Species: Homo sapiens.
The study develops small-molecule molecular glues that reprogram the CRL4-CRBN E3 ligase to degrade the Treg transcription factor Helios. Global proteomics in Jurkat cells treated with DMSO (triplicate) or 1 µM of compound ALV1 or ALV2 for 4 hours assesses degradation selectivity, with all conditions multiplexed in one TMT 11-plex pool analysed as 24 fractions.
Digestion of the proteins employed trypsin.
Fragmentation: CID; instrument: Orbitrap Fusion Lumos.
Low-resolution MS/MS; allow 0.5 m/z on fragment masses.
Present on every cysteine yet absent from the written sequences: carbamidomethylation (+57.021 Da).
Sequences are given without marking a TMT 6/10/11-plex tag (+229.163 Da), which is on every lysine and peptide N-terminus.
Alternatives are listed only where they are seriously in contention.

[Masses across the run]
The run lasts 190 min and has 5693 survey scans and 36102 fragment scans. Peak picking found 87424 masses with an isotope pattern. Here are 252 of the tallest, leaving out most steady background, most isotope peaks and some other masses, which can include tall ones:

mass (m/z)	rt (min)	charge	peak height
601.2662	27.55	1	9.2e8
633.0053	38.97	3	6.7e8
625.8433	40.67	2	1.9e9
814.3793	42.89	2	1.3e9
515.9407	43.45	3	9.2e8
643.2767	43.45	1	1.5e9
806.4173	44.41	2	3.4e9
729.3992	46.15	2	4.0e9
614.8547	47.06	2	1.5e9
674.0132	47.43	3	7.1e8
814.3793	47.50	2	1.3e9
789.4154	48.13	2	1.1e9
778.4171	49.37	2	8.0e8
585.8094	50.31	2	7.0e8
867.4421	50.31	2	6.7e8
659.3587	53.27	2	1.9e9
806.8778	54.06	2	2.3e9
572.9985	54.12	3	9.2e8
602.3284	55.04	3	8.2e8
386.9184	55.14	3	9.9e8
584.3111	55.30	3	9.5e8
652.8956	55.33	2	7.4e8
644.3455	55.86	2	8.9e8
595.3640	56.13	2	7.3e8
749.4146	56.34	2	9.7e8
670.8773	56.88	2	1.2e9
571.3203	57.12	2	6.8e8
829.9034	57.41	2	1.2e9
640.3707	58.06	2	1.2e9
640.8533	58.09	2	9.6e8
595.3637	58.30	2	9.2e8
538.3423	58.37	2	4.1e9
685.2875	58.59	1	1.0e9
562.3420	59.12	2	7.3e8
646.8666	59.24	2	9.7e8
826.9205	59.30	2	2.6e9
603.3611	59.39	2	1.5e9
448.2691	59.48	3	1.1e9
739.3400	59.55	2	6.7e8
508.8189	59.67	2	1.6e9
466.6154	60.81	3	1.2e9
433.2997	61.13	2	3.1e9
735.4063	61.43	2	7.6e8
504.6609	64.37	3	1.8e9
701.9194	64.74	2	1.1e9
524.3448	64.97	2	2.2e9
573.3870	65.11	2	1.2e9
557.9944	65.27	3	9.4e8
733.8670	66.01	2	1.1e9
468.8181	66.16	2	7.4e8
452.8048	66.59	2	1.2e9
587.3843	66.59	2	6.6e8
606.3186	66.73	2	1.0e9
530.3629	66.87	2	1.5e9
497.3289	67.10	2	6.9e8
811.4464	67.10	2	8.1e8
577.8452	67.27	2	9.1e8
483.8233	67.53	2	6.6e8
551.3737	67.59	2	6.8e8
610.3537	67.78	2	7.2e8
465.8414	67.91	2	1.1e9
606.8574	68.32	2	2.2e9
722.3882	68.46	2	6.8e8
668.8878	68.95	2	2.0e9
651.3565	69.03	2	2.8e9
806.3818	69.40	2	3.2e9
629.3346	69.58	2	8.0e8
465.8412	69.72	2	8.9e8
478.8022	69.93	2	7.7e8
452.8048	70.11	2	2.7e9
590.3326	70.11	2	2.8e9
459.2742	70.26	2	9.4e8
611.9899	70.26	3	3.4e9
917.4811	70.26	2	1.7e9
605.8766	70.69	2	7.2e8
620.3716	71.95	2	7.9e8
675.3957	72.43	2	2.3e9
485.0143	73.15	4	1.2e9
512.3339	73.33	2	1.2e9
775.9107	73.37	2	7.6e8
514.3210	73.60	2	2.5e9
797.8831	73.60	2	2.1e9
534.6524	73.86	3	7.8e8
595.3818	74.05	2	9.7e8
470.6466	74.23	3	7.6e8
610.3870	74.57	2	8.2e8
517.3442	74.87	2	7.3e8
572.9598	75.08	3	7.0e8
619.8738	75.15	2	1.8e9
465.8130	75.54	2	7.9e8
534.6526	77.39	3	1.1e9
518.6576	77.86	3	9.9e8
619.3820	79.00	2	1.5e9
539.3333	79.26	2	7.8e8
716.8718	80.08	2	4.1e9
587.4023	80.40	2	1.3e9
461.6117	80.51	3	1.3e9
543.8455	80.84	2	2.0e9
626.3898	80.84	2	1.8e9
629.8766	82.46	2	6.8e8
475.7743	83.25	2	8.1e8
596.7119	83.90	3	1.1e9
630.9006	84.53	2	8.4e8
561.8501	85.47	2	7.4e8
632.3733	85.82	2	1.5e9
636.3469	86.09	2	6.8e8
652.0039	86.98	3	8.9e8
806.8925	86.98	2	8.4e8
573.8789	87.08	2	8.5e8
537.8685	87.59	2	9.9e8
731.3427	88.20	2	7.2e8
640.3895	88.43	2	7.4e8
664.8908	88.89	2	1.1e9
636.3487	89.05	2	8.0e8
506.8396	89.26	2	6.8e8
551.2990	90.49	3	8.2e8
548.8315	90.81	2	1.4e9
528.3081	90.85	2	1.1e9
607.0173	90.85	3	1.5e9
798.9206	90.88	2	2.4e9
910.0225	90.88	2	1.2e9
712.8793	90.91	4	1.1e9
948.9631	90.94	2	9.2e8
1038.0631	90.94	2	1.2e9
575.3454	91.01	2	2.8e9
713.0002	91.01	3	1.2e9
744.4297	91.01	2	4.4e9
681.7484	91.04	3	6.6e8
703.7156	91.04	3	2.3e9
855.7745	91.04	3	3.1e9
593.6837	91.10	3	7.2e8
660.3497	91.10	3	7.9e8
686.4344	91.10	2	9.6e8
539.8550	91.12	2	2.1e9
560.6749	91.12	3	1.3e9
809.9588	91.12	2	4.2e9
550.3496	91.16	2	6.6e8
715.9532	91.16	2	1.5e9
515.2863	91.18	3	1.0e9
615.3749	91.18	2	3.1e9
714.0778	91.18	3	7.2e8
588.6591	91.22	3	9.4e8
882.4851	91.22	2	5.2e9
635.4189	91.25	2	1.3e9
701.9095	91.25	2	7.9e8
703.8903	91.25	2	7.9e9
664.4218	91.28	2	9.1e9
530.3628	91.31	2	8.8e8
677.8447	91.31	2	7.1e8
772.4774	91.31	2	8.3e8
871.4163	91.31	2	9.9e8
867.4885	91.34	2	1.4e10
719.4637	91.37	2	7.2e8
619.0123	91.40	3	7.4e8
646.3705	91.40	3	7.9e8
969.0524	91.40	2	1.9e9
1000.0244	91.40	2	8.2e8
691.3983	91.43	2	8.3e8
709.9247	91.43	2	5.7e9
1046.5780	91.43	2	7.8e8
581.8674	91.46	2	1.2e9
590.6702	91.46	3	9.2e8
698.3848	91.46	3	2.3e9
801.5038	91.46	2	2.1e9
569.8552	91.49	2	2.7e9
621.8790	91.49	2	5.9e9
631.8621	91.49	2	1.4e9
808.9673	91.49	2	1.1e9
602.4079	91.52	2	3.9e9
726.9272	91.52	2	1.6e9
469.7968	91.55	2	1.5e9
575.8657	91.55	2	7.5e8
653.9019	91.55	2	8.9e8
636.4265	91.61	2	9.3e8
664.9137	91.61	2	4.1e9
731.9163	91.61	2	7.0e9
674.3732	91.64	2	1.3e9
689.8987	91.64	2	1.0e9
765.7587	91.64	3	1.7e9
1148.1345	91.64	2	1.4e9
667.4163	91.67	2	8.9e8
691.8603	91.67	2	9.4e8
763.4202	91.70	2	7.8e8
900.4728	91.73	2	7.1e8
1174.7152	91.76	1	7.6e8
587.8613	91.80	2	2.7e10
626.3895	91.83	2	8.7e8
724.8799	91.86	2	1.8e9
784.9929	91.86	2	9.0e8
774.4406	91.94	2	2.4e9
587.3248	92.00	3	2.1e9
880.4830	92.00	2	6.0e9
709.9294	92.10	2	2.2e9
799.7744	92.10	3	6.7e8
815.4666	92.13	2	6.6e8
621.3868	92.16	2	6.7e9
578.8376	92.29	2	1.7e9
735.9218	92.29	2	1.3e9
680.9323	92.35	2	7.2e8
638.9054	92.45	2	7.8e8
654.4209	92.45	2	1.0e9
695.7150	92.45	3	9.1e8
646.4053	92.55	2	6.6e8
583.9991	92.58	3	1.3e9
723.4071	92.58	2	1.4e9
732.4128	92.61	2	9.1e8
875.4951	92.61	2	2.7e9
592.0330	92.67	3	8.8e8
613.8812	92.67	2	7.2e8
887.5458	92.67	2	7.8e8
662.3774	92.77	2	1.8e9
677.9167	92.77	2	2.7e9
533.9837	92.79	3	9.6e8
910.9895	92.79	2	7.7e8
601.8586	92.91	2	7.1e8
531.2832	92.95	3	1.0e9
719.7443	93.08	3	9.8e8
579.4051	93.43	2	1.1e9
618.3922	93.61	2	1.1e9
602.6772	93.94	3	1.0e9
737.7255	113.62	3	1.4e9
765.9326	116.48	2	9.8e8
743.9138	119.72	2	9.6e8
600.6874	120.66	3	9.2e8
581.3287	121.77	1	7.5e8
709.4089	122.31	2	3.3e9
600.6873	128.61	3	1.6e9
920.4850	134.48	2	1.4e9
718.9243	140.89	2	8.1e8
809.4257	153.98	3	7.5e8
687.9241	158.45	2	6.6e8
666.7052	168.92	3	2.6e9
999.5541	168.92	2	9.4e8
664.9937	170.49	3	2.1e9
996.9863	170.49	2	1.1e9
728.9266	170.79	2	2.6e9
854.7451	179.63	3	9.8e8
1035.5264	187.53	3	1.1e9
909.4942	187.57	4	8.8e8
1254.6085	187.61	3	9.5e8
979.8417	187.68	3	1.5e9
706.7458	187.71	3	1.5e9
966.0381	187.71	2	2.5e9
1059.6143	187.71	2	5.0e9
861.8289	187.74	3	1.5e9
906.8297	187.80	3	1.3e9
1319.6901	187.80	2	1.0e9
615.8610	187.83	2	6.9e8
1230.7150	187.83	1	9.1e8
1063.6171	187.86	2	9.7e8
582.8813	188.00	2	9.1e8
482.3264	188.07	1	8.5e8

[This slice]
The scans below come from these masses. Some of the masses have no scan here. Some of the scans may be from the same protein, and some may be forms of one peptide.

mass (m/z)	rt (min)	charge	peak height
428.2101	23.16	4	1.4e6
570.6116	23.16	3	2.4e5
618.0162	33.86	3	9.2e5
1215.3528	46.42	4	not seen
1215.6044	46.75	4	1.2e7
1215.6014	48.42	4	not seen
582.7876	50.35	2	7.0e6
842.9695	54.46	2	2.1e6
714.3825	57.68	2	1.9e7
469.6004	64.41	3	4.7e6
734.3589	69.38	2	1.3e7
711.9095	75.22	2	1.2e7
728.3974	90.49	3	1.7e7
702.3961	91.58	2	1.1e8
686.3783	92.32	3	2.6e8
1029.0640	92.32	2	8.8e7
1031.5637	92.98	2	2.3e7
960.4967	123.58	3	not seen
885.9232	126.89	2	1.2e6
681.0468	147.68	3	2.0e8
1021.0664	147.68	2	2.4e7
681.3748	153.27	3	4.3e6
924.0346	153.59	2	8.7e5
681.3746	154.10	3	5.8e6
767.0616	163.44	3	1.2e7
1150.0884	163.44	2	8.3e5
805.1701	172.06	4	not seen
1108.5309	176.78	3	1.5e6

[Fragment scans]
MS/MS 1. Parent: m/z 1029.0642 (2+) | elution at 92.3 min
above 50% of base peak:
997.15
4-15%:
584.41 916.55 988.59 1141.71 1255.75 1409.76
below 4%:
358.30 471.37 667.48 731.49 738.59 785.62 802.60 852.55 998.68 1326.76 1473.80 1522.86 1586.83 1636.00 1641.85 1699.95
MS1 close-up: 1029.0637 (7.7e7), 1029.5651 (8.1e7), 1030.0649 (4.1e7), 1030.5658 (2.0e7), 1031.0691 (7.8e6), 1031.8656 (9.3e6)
Peptide candidates:
#1 QLIM[Oxidation]ANPQMQQLIQR, high, 99%
What each peak is:
  358.30 b1
  471.37 b2
  584.41 b3
  731.49 b4
  802.60 b5
  1141.71 y9 or b8
  1326.76 y11
  1473.80 y12
  1586.83 y13
  1641.85 b12
  1699.95 y14

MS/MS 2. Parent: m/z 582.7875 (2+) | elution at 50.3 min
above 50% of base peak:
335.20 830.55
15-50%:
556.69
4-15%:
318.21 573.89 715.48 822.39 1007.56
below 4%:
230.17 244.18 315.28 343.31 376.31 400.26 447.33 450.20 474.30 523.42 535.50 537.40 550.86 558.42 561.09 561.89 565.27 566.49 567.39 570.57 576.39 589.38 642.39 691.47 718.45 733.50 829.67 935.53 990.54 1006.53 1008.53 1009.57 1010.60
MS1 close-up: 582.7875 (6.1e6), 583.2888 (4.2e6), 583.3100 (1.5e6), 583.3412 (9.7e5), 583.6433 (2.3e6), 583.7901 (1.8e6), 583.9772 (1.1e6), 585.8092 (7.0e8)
Peptide candidates:
#1 LGWEDCR, fairly high, 95%
What each peak is:
  318.21 y2-NH3
  335.20 y2
  343.31 b1
  450.20 y3
  558.42 a3
  573.89 precursor-H2O++
  715.48 b4
  822.39 y6
  830.55 b5
  990.54 b6

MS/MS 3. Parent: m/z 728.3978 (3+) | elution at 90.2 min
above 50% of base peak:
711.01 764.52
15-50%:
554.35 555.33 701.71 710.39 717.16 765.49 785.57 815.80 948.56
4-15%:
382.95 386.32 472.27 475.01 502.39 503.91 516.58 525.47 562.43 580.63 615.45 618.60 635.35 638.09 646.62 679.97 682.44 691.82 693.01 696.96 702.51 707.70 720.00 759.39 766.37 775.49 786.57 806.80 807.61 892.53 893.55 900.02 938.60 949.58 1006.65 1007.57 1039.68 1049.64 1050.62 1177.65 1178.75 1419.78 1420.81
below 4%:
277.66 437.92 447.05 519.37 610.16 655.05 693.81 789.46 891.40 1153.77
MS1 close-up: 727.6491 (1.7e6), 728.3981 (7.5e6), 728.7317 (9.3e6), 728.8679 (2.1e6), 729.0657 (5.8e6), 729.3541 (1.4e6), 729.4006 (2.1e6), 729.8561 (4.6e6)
Peptide candidates:
#1 QGSIGLYTQNQPLPAGGPR, high, 99%
What each peak is:
  382.95 y8++
  386.32 y4
  447.05 y9++
  502.39 b3
  503.91 y10++
  554.35 y6
  555.33 y6 isotope
  580.63 b9-H2O++
  615.45 b4
  618.60 y12++
  646.62 b10++
  701.71 b11-H2O++
  710.39 b11++
  764.52 y8
  765.49 y8 isotope
  785.57 b6
  786.57 b6 isotope
  815.80 b13++
  892.53 y9
  948.56 b7
  949.58 b7 isotope
  1006.65 y10
  1049.64 b8
  1177.65 b9
  1419.78 b11

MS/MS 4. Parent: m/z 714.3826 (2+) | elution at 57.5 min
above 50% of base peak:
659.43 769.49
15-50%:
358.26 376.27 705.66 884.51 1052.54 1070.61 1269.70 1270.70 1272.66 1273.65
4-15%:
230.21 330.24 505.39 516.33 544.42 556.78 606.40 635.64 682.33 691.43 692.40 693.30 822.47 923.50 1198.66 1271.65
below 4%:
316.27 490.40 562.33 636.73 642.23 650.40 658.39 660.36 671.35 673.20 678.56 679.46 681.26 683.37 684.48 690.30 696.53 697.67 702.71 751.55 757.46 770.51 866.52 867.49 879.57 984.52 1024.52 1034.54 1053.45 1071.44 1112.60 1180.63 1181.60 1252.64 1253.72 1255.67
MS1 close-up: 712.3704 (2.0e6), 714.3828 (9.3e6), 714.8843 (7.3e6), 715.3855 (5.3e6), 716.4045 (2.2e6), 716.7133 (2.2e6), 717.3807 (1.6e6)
Peptide candidates:
#1 QWDYTEK, high, 99%
What each peak is:
  330.24 a1
  358.26 b1
  376.27 y1
  505.39 y2
  516.33 a2
  544.42 b2
  606.40 y3
  642.23 b3-NH3
  659.43 b3
  660.36 b3 isotope
  705.66 precursor-H2O++
  751.55 y4-H2O
  769.49 y4
  770.51 y4 isotope
  822.47 b4
  866.52 y5-H2O
  884.51 y5
  923.50 b5
  1024.52 a6
  1034.54 b6-H2O
  1052.54 b6
  1053.45 b6 isotope
  1070.61 y6
  1071.44 y6 isotope

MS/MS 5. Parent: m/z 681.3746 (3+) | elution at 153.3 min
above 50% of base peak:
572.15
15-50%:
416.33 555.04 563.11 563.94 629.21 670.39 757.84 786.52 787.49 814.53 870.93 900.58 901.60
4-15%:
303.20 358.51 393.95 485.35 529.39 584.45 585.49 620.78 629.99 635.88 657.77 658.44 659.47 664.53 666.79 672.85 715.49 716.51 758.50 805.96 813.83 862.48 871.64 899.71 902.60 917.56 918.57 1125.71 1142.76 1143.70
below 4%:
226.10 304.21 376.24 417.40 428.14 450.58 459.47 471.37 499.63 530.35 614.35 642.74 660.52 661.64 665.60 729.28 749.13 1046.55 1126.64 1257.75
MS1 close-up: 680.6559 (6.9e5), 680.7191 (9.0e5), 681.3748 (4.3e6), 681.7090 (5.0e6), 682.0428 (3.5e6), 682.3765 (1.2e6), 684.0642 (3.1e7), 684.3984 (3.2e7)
Peptide candidates:
#1 QLIMANPQMQQ[Deamidated]LIQR, low, 60%
#2 QLIMANPQ[Deamidated]MQQLIQR, very low, 20%
#3 QLIMANPQMQ[Deamidated]QLIQR, very low, 15%
What each peak is under the best match:
  303.20 y2
  416.33 y3
  417.40 y3 isotope
  459.47 y7++
  471.37 b2
  529.39 y4
  530.35 y4 isotope
  572.15 y9++
  584.45 b3
  585.49 b3 isotope
  629.21 y10++ or b9++
  658.44 y5
  659.47 y5 isotope
  664.53 y11++
  715.49 b4
  757.84 b11++
  758.50 a5
  786.52 y6 or b5
  870.93 b13++
  900.58 b6
  917.56 y7
  1125.71 b8
  1142.76 y9

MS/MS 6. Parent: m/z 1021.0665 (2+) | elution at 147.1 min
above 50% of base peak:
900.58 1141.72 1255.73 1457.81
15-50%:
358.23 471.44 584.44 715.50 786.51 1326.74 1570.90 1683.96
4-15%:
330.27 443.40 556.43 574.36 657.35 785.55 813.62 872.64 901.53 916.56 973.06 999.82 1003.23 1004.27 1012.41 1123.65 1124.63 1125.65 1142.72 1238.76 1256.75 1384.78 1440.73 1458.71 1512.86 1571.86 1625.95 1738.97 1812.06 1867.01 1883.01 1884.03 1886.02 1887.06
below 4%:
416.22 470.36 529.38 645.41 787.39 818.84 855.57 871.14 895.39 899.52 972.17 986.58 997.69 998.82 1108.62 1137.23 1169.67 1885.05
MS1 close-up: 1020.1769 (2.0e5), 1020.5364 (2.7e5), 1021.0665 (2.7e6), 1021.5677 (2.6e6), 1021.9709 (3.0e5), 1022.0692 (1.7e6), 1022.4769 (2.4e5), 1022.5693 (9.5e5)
Compared with scan 1, this peptide measures about 16.00 Da lighter. The peaks in common include that scan's b1, b2, b3 and y11. Moved by the same mass: that scan's b4 to 715.50, b5 to 786.51, b12 to 1625.95, y12 to 1457.81, y13 to 1570.90.
Peptide candidates:
#1 QLIMANPQMQQLIQR, high, 99%
What each peak is:
  330.27 a1
  358.23 b1
  416.22 y3
  443.40 a2
  471.44 b2
  529.38 y4
  556.43 a3
  584.44 b3
  657.35 y5
  715.50 b4
  785.55 y6
  786.51 b5
  787.39 b5 isotope
  872.64 a6
  899.52 y7-NH3
  900.58 b6
  901.53 b6 isotope
  916.56 y7
  997.69 b7
  1012.41 precursor-H2O++
  1108.62 b8-NH3
  1123.65 y9-H2O
  1124.63 y9-NH3
  1125.65 b8
  1141.72 y9
  1142.72 y9 isotope
  1255.73 y10
  1256.75 b9
  1326.74 y11
  1384.78 b10
  1440.73 y12-NH3
  1457.81 y12
  1458.71 y12 isotope
  1512.86 b11
  1570.90 y13
  1571.86 y13 isotope
  1625.95 b12
  1683.96 y14
  1738.97 b13
  1867.01 b14

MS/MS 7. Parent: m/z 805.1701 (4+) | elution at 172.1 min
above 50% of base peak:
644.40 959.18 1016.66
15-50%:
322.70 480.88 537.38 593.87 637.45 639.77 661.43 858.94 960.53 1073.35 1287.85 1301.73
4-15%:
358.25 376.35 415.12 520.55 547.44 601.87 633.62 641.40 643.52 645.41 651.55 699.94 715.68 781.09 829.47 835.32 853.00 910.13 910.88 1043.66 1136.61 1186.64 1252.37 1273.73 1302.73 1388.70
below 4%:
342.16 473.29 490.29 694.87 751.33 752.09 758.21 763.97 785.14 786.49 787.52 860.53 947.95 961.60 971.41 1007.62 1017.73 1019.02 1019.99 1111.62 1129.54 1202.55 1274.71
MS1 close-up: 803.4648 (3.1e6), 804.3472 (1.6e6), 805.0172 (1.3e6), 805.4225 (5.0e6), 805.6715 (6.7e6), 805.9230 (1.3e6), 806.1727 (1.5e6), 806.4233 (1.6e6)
Peptide candidates:
#1 ASCLPAMLLDPPPGSHVIDACAAPGNK, high, 99%
What each peak is:
  322.70 y4++
  376.35 y1
  473.29 y2-NH3
  480.88 b7++
  490.29 y2
  537.38 b8++
  547.44 y3
  593.87 b9++
  639.77 y17+++
  644.40 y4
  645.41 y4 isotope
  661.43 b4
  785.14 y13++
  786.49 y6
  829.47 b6
  959.18 y17++
  960.53 b7
  961.60 b7 isotope
  1016.66 y18++
  1043.66 b18++
  1073.35 y19++
  1129.54 y20++
  1136.61 b20++
  1252.37 b22++
  1273.73 a10
  1287.85 b23++
  1301.73 b10
  1302.73 b10 isotope

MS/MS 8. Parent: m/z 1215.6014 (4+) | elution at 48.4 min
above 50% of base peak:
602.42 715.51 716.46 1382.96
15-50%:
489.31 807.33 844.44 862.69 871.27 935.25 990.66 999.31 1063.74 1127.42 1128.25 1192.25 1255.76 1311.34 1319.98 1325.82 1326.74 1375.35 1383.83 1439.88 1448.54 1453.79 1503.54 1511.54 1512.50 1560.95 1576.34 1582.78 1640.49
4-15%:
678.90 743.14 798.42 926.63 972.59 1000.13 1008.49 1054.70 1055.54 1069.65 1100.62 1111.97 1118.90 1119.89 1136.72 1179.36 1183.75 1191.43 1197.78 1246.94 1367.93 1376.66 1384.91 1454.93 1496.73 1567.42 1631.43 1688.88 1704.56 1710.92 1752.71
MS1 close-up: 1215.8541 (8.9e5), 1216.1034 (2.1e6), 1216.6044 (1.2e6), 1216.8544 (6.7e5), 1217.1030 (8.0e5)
Peptide candidates:
#1 STAILPEQQQQQQQQQQQQQQQQQQQQ[Deamidated]QQQQQQYHIR, very low, 25%
#2 STAILPEQQQQQQQQQQQQQQQQQQQ[Deamidated]QQQQQQQYHIR, very low, 20%
#3 STAILPEQQQQQQQQQQQQQQQQQQ[Deamidated]QQQQQQQQYHIR, very low, 10%
#4 STAILPEQQQQQQQQQQQQQQQQQQQQQQ[Deamidated]QQQQYHIR, very low, 5%
What each peak is under the best match:
  489.31 b3
  602.42 b4
  678.90 y10++
  715.51 b5
  844.44 y6
  972.59 y7
  1008.49 y23+++
  1063.74 y16++
  1069.65 b8
  1100.62 y8
  1197.78 b9
  1255.76 y19++
  1319.98 y20++
  1325.82 b10
  1326.74 b10 isotope
  1367.93 b21++
  1453.79 b11
  1454.93 b11 isotope
  1752.71 b27++

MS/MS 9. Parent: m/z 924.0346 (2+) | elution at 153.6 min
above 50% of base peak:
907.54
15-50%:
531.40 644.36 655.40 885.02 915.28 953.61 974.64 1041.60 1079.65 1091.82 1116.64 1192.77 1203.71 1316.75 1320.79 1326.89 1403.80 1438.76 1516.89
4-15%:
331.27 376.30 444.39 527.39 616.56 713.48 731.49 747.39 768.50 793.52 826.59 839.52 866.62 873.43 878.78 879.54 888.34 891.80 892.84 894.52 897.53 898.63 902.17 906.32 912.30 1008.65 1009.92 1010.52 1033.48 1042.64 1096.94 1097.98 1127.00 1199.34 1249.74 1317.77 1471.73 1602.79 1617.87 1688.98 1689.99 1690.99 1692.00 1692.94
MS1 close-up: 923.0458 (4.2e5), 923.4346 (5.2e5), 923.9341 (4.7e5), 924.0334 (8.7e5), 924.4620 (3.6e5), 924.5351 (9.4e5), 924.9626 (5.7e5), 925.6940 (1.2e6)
Peptide candidates:
#1 TLSLSYNALGAPALAR, high, 99%
What each peak is:
  331.27 b1
  444.39 b2
  527.39 y5
  531.40 b3
  616.56 a4
  644.36 b4
  655.40 y7
  713.48 b5-H2O
  731.49 b5
  768.50 y8
  839.52 y9
  866.62 a6
  894.52 b6
  915.28 precursor-H2O++
  953.61 y10
  1008.65 b7
  1079.65 b8
  1116.64 y11
  1192.77 b9
  1203.71 y12
  1249.74 b10
  1316.75 y13
  1317.77 y13 isotope
  1320.79 b11
  1403.80 y14
  1471.73 b13-NH3
  1516.89 y15

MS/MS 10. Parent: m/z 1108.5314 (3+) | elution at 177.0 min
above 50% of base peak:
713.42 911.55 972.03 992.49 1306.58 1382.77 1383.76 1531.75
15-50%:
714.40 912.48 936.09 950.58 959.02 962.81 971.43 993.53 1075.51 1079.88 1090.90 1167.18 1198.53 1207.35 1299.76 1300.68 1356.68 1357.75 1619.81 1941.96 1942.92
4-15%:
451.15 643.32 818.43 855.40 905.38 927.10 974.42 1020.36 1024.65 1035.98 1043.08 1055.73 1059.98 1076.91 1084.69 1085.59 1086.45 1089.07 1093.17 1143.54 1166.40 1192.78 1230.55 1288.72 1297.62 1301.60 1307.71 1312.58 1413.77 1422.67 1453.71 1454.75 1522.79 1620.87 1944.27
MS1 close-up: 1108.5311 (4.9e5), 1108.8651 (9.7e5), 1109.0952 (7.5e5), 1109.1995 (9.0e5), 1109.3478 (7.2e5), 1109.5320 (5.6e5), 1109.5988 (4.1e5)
Peptide candidates:
#1 SMSGPESSPPIGGPCEAAPSSSLPTPPQQPF, fairly high, 90%
What each peak is:
  713.42 y6
  714.40 y6 isotope
  818.43 b6
  905.38 b7
  911.55 y8
  912.48 y8 isotope
  927.10 b17-H2O++
  936.09 b17++
  971.43 b18++
  974.42 b8-H2O
  992.49 b8
  993.53 b8 isotope
  1020.36 b19++
  1024.65 y9
  1198.53 y11
  1207.35 b23++
  1299.76 b11
  1300.68 b11 isotope
  1306.58 b25++
  1356.68 b12
  1382.77 y13
  1383.76 y13 isotope
  1413.77 b13
  1453.71 y14
  1941.96 b18

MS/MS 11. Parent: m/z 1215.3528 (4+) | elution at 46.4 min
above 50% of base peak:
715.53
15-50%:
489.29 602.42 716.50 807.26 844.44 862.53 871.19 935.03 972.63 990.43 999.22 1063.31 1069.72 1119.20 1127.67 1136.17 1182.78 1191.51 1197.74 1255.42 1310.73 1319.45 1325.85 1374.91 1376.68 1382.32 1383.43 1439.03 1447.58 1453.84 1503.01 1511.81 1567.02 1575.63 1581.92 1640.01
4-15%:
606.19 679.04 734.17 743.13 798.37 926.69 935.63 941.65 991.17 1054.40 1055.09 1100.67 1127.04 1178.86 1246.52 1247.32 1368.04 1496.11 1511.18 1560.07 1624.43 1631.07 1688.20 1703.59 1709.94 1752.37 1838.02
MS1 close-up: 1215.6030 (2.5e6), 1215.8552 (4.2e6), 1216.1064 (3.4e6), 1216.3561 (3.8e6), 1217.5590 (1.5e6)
Peptide candidates:
#1 STAILPEQQQQQQQQQQQQQQQQQQQQQQQQQQYHIR, high, 99%
What each peak is:
  489.29 b3
  602.42 b4
  679.04 y10++
  715.53 b5
  743.13 y11++
  844.44 y6
  871.19 y13++
  935.03 y14++
  941.65 b7
  972.63 y7
  999.22 y15++
  1063.31 y16++
  1069.72 b8
  1100.67 y8
  1136.17 y26+++
  1178.86 y27+++
  1191.51 y18++
  1197.74 b9
  1255.42 y19++
  1319.45 y20++
  1325.85 b10
  1368.04 b21++
  1382.32 y32+++
  1383.43 y21++
  1447.58 y22++
  1453.84 b11
  1496.11 b23++
  1511.18 y23++
  1560.07 b24++
  1575.63 y24++
  1581.92 b12
  1688.20 b26++
  1703.59 y26++
  1709.94 b13
  1838.02 b14

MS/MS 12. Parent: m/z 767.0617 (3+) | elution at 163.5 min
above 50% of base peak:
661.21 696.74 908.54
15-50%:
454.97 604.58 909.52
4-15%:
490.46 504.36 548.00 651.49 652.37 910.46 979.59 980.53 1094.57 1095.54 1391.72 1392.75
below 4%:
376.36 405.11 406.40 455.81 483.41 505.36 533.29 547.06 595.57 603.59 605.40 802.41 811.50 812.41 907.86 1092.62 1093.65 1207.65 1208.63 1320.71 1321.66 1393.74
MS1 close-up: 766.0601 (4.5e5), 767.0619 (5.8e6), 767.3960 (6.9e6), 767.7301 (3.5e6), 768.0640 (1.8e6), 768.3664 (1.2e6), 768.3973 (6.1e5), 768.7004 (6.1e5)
Peptide candidates:
#1 EEAGDAYELLAPCFQK, high, 99%
What each peak is:
  376.36 y1
  454.97 y5++
  490.46 y6++
  504.36 y2
  505.36 y2 isotope
  548.00 b8++
  603.59 y8++
  604.58 b9++
  651.49 y3
  661.21 b10++
  696.74 b11++
  802.41 b6
  811.50 y4
  812.41 y4 isotope
  908.54 y5
  909.52 y5 isotope
  979.59 y6
  1094.57 b8
  1207.65 b9
  1320.71 b10
  1391.72 b11

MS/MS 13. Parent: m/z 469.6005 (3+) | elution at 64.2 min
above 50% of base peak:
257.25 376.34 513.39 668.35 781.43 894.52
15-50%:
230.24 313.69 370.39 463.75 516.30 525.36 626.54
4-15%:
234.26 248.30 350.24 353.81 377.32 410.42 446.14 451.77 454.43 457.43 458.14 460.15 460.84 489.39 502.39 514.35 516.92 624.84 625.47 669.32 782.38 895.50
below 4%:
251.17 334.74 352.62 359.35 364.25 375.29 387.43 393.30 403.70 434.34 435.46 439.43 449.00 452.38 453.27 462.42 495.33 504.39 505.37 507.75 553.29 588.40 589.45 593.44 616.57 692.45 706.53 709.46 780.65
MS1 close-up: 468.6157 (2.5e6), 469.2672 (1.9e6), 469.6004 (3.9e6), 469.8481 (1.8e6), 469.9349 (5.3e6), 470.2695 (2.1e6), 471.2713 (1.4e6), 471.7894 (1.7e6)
Peptide candidates:
#1 YCDLLHK, fairly high, 90%
What each peak is:
  257.25 y2++
  313.69 y3++
  370.39 y4++
  376.34 y1
  377.32 y1 isotope
  393.30 b1
  463.75 precursor-H2O+++
  495.33 y2-H2O
  513.39 y2
  514.35 y2 isotope
  516.30 b6++
  525.36 a2
  553.29 b2
  626.54 y3
  668.35 b3
  669.32 b3 isotope
  781.43 b4
  782.38 b4 isotope
  894.52 b5
  895.50 b5 isotope

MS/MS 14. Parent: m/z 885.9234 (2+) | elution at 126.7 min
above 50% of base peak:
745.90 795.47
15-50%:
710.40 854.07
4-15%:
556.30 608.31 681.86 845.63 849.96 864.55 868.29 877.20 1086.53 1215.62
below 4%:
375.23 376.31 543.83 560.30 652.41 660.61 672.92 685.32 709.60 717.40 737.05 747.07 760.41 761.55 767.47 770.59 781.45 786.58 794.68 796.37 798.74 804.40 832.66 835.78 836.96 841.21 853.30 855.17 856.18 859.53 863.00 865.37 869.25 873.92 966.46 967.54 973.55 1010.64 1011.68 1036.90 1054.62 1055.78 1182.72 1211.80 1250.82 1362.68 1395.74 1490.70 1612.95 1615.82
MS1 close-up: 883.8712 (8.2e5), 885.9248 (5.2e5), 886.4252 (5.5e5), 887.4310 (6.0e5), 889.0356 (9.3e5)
Peptide candidates:
#1 DDQEQQLEFGAVY, fairly high, 90%
What each peak is:
  556.30 y5
  877.20 precursor-H2O++
  973.55 b6
  1054.62 y9
  1055.78 y9 isotope
  1086.53 b7
  1215.62 b8
  1362.68 b9
  1490.70 b11

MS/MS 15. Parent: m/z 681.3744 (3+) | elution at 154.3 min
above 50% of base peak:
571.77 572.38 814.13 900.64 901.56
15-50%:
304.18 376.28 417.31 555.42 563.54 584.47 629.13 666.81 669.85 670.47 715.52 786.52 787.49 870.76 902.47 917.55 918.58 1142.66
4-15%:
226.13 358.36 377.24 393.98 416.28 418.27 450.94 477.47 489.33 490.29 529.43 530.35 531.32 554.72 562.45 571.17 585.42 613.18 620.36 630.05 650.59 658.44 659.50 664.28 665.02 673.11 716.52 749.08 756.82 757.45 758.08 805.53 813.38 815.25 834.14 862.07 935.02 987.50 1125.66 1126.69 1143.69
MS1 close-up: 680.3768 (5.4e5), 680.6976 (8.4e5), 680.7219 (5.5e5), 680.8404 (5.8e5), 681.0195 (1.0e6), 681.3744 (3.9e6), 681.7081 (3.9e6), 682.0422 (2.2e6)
Compared with scan 6, this peptide measures about 0.98 Da heavier. The peaks in common include scan 6's b1, b3, b4, b6 and b8.
Peptide candidates:
#1 QLIMANPQMQQLIQ[Deamidated]R, low, 50%
#2 QLIMANPQMQQ[Deamidated]LIQR, low, 40%
What each peak is under the best match:
  304.18 y2
  358.36 b1
  393.98 y6++ or b5++
  417.31 y3
  418.27 y3 isotope
  530.35 y4
  563.54 b8++
  571.77 y9++
  584.47 b3
  585.42 b3 isotope
  629.13 y10++ or b9++
  658.44 y5
  664.28 y11++
  715.52 b4
  716.52 b4 isotope
  786.52 y6 or b5
  900.64 b6
  917.55 y7
  1125.66 b8
  1142.66 y9
  1143.69 y9 isotope

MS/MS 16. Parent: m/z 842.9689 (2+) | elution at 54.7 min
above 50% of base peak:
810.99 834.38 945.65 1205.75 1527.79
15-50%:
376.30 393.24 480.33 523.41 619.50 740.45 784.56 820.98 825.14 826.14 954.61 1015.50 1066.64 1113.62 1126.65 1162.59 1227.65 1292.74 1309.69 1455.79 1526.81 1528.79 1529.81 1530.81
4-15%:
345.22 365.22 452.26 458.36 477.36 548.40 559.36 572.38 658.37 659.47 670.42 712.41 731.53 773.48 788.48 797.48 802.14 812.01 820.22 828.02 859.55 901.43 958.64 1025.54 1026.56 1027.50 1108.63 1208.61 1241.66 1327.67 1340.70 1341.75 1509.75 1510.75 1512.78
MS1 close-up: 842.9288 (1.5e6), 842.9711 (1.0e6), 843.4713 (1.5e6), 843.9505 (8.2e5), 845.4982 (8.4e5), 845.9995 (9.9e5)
Peptide candidates:
#1 YSPYPTQAATK, high, 99%
What each peak is:
  365.22 a1
  376.30 y1
  393.24 b1
  452.26 a2
  477.36 y2
  480.33 b2
  548.40 y3
  559.36 b3-H2O
  619.50 y4
  712.41 a4
  740.45 b4
  834.38 precursor-H2O++
  945.65 y7
  1066.64 b7
  1108.63 y8
  1205.75 y9
  1208.61 b9
  1292.74 y10
  1309.69 b10

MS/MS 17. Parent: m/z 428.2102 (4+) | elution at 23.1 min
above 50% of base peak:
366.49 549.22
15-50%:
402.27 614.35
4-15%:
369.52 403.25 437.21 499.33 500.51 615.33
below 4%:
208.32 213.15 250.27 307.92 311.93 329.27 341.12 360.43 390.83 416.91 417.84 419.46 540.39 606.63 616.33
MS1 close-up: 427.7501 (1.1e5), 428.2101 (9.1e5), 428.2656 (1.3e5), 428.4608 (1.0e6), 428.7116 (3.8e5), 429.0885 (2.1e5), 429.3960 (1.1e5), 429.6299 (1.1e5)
Peptide candidates:
#1 GDPDPFDDRHPGR, high, 99%
What each peak is:
  311.93 y5++
  366.49 y9+++
  369.52 y6++
  402.27 b2
  403.25 b2 isotope
  437.21 y11+++
  499.33 b3
  500.51 y8++
  549.22 y9++
  614.35 b4
  615.33 b4 isotope

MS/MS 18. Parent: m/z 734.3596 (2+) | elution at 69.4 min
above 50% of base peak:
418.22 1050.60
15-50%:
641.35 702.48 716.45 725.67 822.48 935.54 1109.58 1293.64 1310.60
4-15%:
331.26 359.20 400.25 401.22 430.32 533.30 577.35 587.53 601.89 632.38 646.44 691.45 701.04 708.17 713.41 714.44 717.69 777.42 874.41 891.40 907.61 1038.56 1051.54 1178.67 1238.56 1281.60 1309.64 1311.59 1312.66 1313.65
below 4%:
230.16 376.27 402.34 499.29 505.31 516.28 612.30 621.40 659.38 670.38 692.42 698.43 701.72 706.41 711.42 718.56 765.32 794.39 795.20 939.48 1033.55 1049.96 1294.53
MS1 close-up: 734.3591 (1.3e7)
Peptide candidates:
#1 EAFNMIDQN[Deamidated]R, high, 98%
What each peak is:
  331.26 a1
  359.20 b1
  400.25 y3-H2O
  418.22 y3
  430.32 b2
  516.28 y4-NH3
  533.30 y4
  577.35 b3
  646.44 y5
  691.45 b4
  692.42 b4 isotope
  725.67 precursor-H2O++
  777.42 y6
  822.48 b5
  874.41 y7-NH3
  891.40 y7
  907.61 a6
  935.54 b6
  1033.55 b7-NH3
  1038.56 y8
  1050.60 b7
  1051.54 b7 isotope
  1109.58 y9
  1178.67 b8
  1293.64 b9
  1294.53 b9 isotope

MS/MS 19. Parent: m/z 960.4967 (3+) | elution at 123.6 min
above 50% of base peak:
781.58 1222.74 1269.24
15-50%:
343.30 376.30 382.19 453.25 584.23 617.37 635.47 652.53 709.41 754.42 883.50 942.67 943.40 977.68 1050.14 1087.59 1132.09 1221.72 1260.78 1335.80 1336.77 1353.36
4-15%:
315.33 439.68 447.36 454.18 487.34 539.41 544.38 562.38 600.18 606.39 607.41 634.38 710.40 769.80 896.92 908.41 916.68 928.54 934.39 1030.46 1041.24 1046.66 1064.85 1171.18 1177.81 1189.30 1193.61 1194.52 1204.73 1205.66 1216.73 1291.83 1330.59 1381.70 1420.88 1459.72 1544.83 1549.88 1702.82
Peptide candidates:
#1 LPVIEPVSINEENEGFEHNTQVR, high, 99%
What each peak is:
  315.33 a1
  343.30 b1
  487.34 y12+++
  539.41 b3
  544.38 y9++
  617.37 y5
  652.53 b4
  754.42 y6
  781.58 b5
  883.50 y7
  896.92 b14++
  908.41 y15++
  916.68 b15-H2O++
  977.68 b7
  1030.46 y8
  1046.66 b8-H2O
  1050.14 y18++
  1064.85 b8
  1087.59 y9
  1132.09 b18++
  1171.18 y20++
  1177.81 b9
  1189.30 b19++
  1216.73 y10
  1269.24 y22++
  1291.83 b10
  1330.59 y11
  1353.36 b22++
  1420.88 b11
  1459.72 y12
  1549.88 b12
  1702.82 y14

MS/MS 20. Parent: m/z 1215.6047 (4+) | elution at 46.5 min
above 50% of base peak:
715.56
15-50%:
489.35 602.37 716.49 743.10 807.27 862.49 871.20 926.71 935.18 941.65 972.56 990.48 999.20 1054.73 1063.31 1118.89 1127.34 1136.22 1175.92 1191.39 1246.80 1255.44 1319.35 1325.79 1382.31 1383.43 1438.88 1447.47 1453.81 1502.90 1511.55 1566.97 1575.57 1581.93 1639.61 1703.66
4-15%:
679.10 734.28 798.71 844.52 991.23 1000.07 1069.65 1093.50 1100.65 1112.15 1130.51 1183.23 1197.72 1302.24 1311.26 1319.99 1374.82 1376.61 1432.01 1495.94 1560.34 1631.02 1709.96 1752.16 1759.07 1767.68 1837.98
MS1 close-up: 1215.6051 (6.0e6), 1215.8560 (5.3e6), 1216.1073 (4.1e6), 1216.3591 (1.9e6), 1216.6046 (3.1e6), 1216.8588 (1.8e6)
Peptide candidates:
#1 STAILPEQQQQQQQQQQQQQQQQQQQQQQQQQQYHIR with an M+1 precursor, low, 55%
#2 STAILPEQQQQQQQQQQ[Deamidated]QQQQQQQQQQQQQQQQYHIR, very low, 5%
#3 STAILPEQQQQQQQQQ[Deamidated]QQQQQQQQQQQQQQQQQYHIR, very low, 5%
#4 STAILPEQQQQQQQQ[Deamidated]QQQQQQQQQQQQQQQQQQYHIR, very low, 5%
What each peak is under the best match:
  489.35 b3
  602.37 b4
  679.10 y10++
  715.56 b5
  743.10 y11++
  844.52 y6
  871.20 y13++
  935.18 y14++
  941.65 b7
  972.56 y7
  999.20 y15++
  1063.31 y16++
  1069.65 b8
  1093.50 y25+++
  1100.65 y8
  1127.34 y17++
  1136.22 y26+++
  1175.92 b18++
  1191.39 y18++
  1197.72 b9
  1255.44 y19++
  1319.35 y20++
  1325.79 b10
  1382.31 y32+++
  1432.01 b22++
  1447.47 y22++
  1453.81 b11
  1495.94 b23++
  1511.55 y23++
  1575.57 y24++
  1581.93 b12
  1639.61 y25++
  1703.66 y26++
  1709.96 b13
  1752.16 b27++
  1767.68 y27++
  1837.98 b14

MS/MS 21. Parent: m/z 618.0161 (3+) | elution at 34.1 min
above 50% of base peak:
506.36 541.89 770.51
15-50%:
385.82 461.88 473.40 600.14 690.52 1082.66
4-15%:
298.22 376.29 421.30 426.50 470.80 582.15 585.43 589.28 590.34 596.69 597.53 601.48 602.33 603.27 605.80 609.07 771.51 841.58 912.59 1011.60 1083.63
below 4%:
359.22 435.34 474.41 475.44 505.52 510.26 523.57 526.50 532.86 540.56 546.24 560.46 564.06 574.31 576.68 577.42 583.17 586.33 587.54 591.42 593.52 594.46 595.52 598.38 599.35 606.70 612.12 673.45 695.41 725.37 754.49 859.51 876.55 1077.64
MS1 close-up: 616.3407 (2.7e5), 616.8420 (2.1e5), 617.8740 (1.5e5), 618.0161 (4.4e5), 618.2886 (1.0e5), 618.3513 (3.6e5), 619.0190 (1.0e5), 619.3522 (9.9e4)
Peptide candidates:
#1 GPAAAQGSAAAPAEPK, high, 99%
What each peak is:
  376.29 y1
  385.82 y5++
  435.34 b8++
  461.88 b9-H2O++
  470.80 b9++
  473.40 y2
  474.41 y2 isotope
  506.36 b10++
  526.50 b4
  541.89 b11++
  585.43 y3-NH3
  590.34 b12++
  602.33 y3
  673.45 y4
  690.52 b14++ or y13-H2O++
  725.37 b6
  770.51 y5
  771.51 y5 isotope
  841.58 y6
  912.59 y7
  1011.60 b10
  1082.66 b11
  1083.63 b11 isotope

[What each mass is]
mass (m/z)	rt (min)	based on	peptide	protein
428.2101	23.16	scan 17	GDPDPFDDRHPGR	DCAF1
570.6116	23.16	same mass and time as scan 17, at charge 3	GDPDPFDDRHPGR	DCAF1
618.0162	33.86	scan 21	GPAAAQGSAAAPAEPK	UBQLN2
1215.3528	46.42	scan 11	STAILPEQQQQQQQQQQQQQQQQQQQQQQQQQQYHIR	MED12
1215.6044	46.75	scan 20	STAILPEQQQQQQQQQQQQQQQQQQQQQQQQQQYHIR with an M+1 precursor (uncertain)	MED12, if the peptide is right
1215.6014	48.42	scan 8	STAILPEQQQQQQQQQQQQQQQQQQQQ[Deamidated]QQQQQQYHIR (only a guess)	MED12, if the peptide is right
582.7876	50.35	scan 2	LGWEDCR	MTFMT
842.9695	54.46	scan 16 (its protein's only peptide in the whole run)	YSPYPTQAATK	FAM222B (rests on one peptide)
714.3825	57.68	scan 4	QWDYTEK	MED12
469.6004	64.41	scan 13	YCDLLHK	-
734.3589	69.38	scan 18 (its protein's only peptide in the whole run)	EAFNMIDQN[Deamidated]R	MYL12A (or a close relative) (rests on one peptide)
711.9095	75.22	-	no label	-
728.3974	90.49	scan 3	QGSIGLYTQNQPLPAGGPR	MED12
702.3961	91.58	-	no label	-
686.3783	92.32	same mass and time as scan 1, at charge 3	QLIM[Oxidation]ANPQMQQLIQR	UBQLN2 (or a close relative)
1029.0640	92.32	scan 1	QLIM[Oxidation]ANPQMQQLIQR	UBQLN2 (or a close relative)
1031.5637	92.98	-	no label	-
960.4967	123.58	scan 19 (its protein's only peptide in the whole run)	LPVIEPVSINEENEGFEHNTQVR	NSMCE4A (rests on one peptide)
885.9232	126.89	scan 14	DDQEQQLEFGAVY	PNPT1
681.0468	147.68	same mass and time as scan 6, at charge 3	QLIMANPQMQQLIQR	UBQLN2 (or a close relative)
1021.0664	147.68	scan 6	QLIMANPQMQQLIQR	UBQLN2 (or a close relative)
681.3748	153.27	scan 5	QLIMANPQMQQ[Deamidated]LIQR (site uncertain)	UBQLN2 (or a close relative)
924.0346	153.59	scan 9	TLSLSYNALGAPALAR	TONSL
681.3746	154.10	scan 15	QLIMANPQMQQLIQ[Deamidated]R (site uncertain)	UBQLN2 (or a close relative)
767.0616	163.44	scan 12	EEAGDAYELLAPCFQK	TONSL
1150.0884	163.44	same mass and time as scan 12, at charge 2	EEAGDAYELLAPCFQK	TONSL
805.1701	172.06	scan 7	ASCLPAMLLDPPPGSHVIDACAAPGNK	NSUN5
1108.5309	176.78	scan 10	SMSGPESSPPIGGPCEAAPSSSLPTPPQQPF	SRCAP

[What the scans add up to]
- Scans 1, 5, 6, 15 and 21: 2 peptides of Ubiquilin-2 (UBQLN2, Q9UHD9). These scans cover residues 16-31 and 203-217 of its 624 residues. 1 of the peptides could also come from a close relative.
- Scans 3, 4 and 11: 3 peptides of Mediator of RNA polymerase II transcription subunit 12 (MED12, Q93074). These scans cover residues 232-238, 1836-1854 and 2044-2080 of its 2177 residues. Scans 8 and 20 may belong here too.
- Scans 9 and 12: 2 peptides of Tonsoku-like protein (TONSL, Q96HA7). These scans cover residues 401-416 and 1193-1208 of its 1378 residues.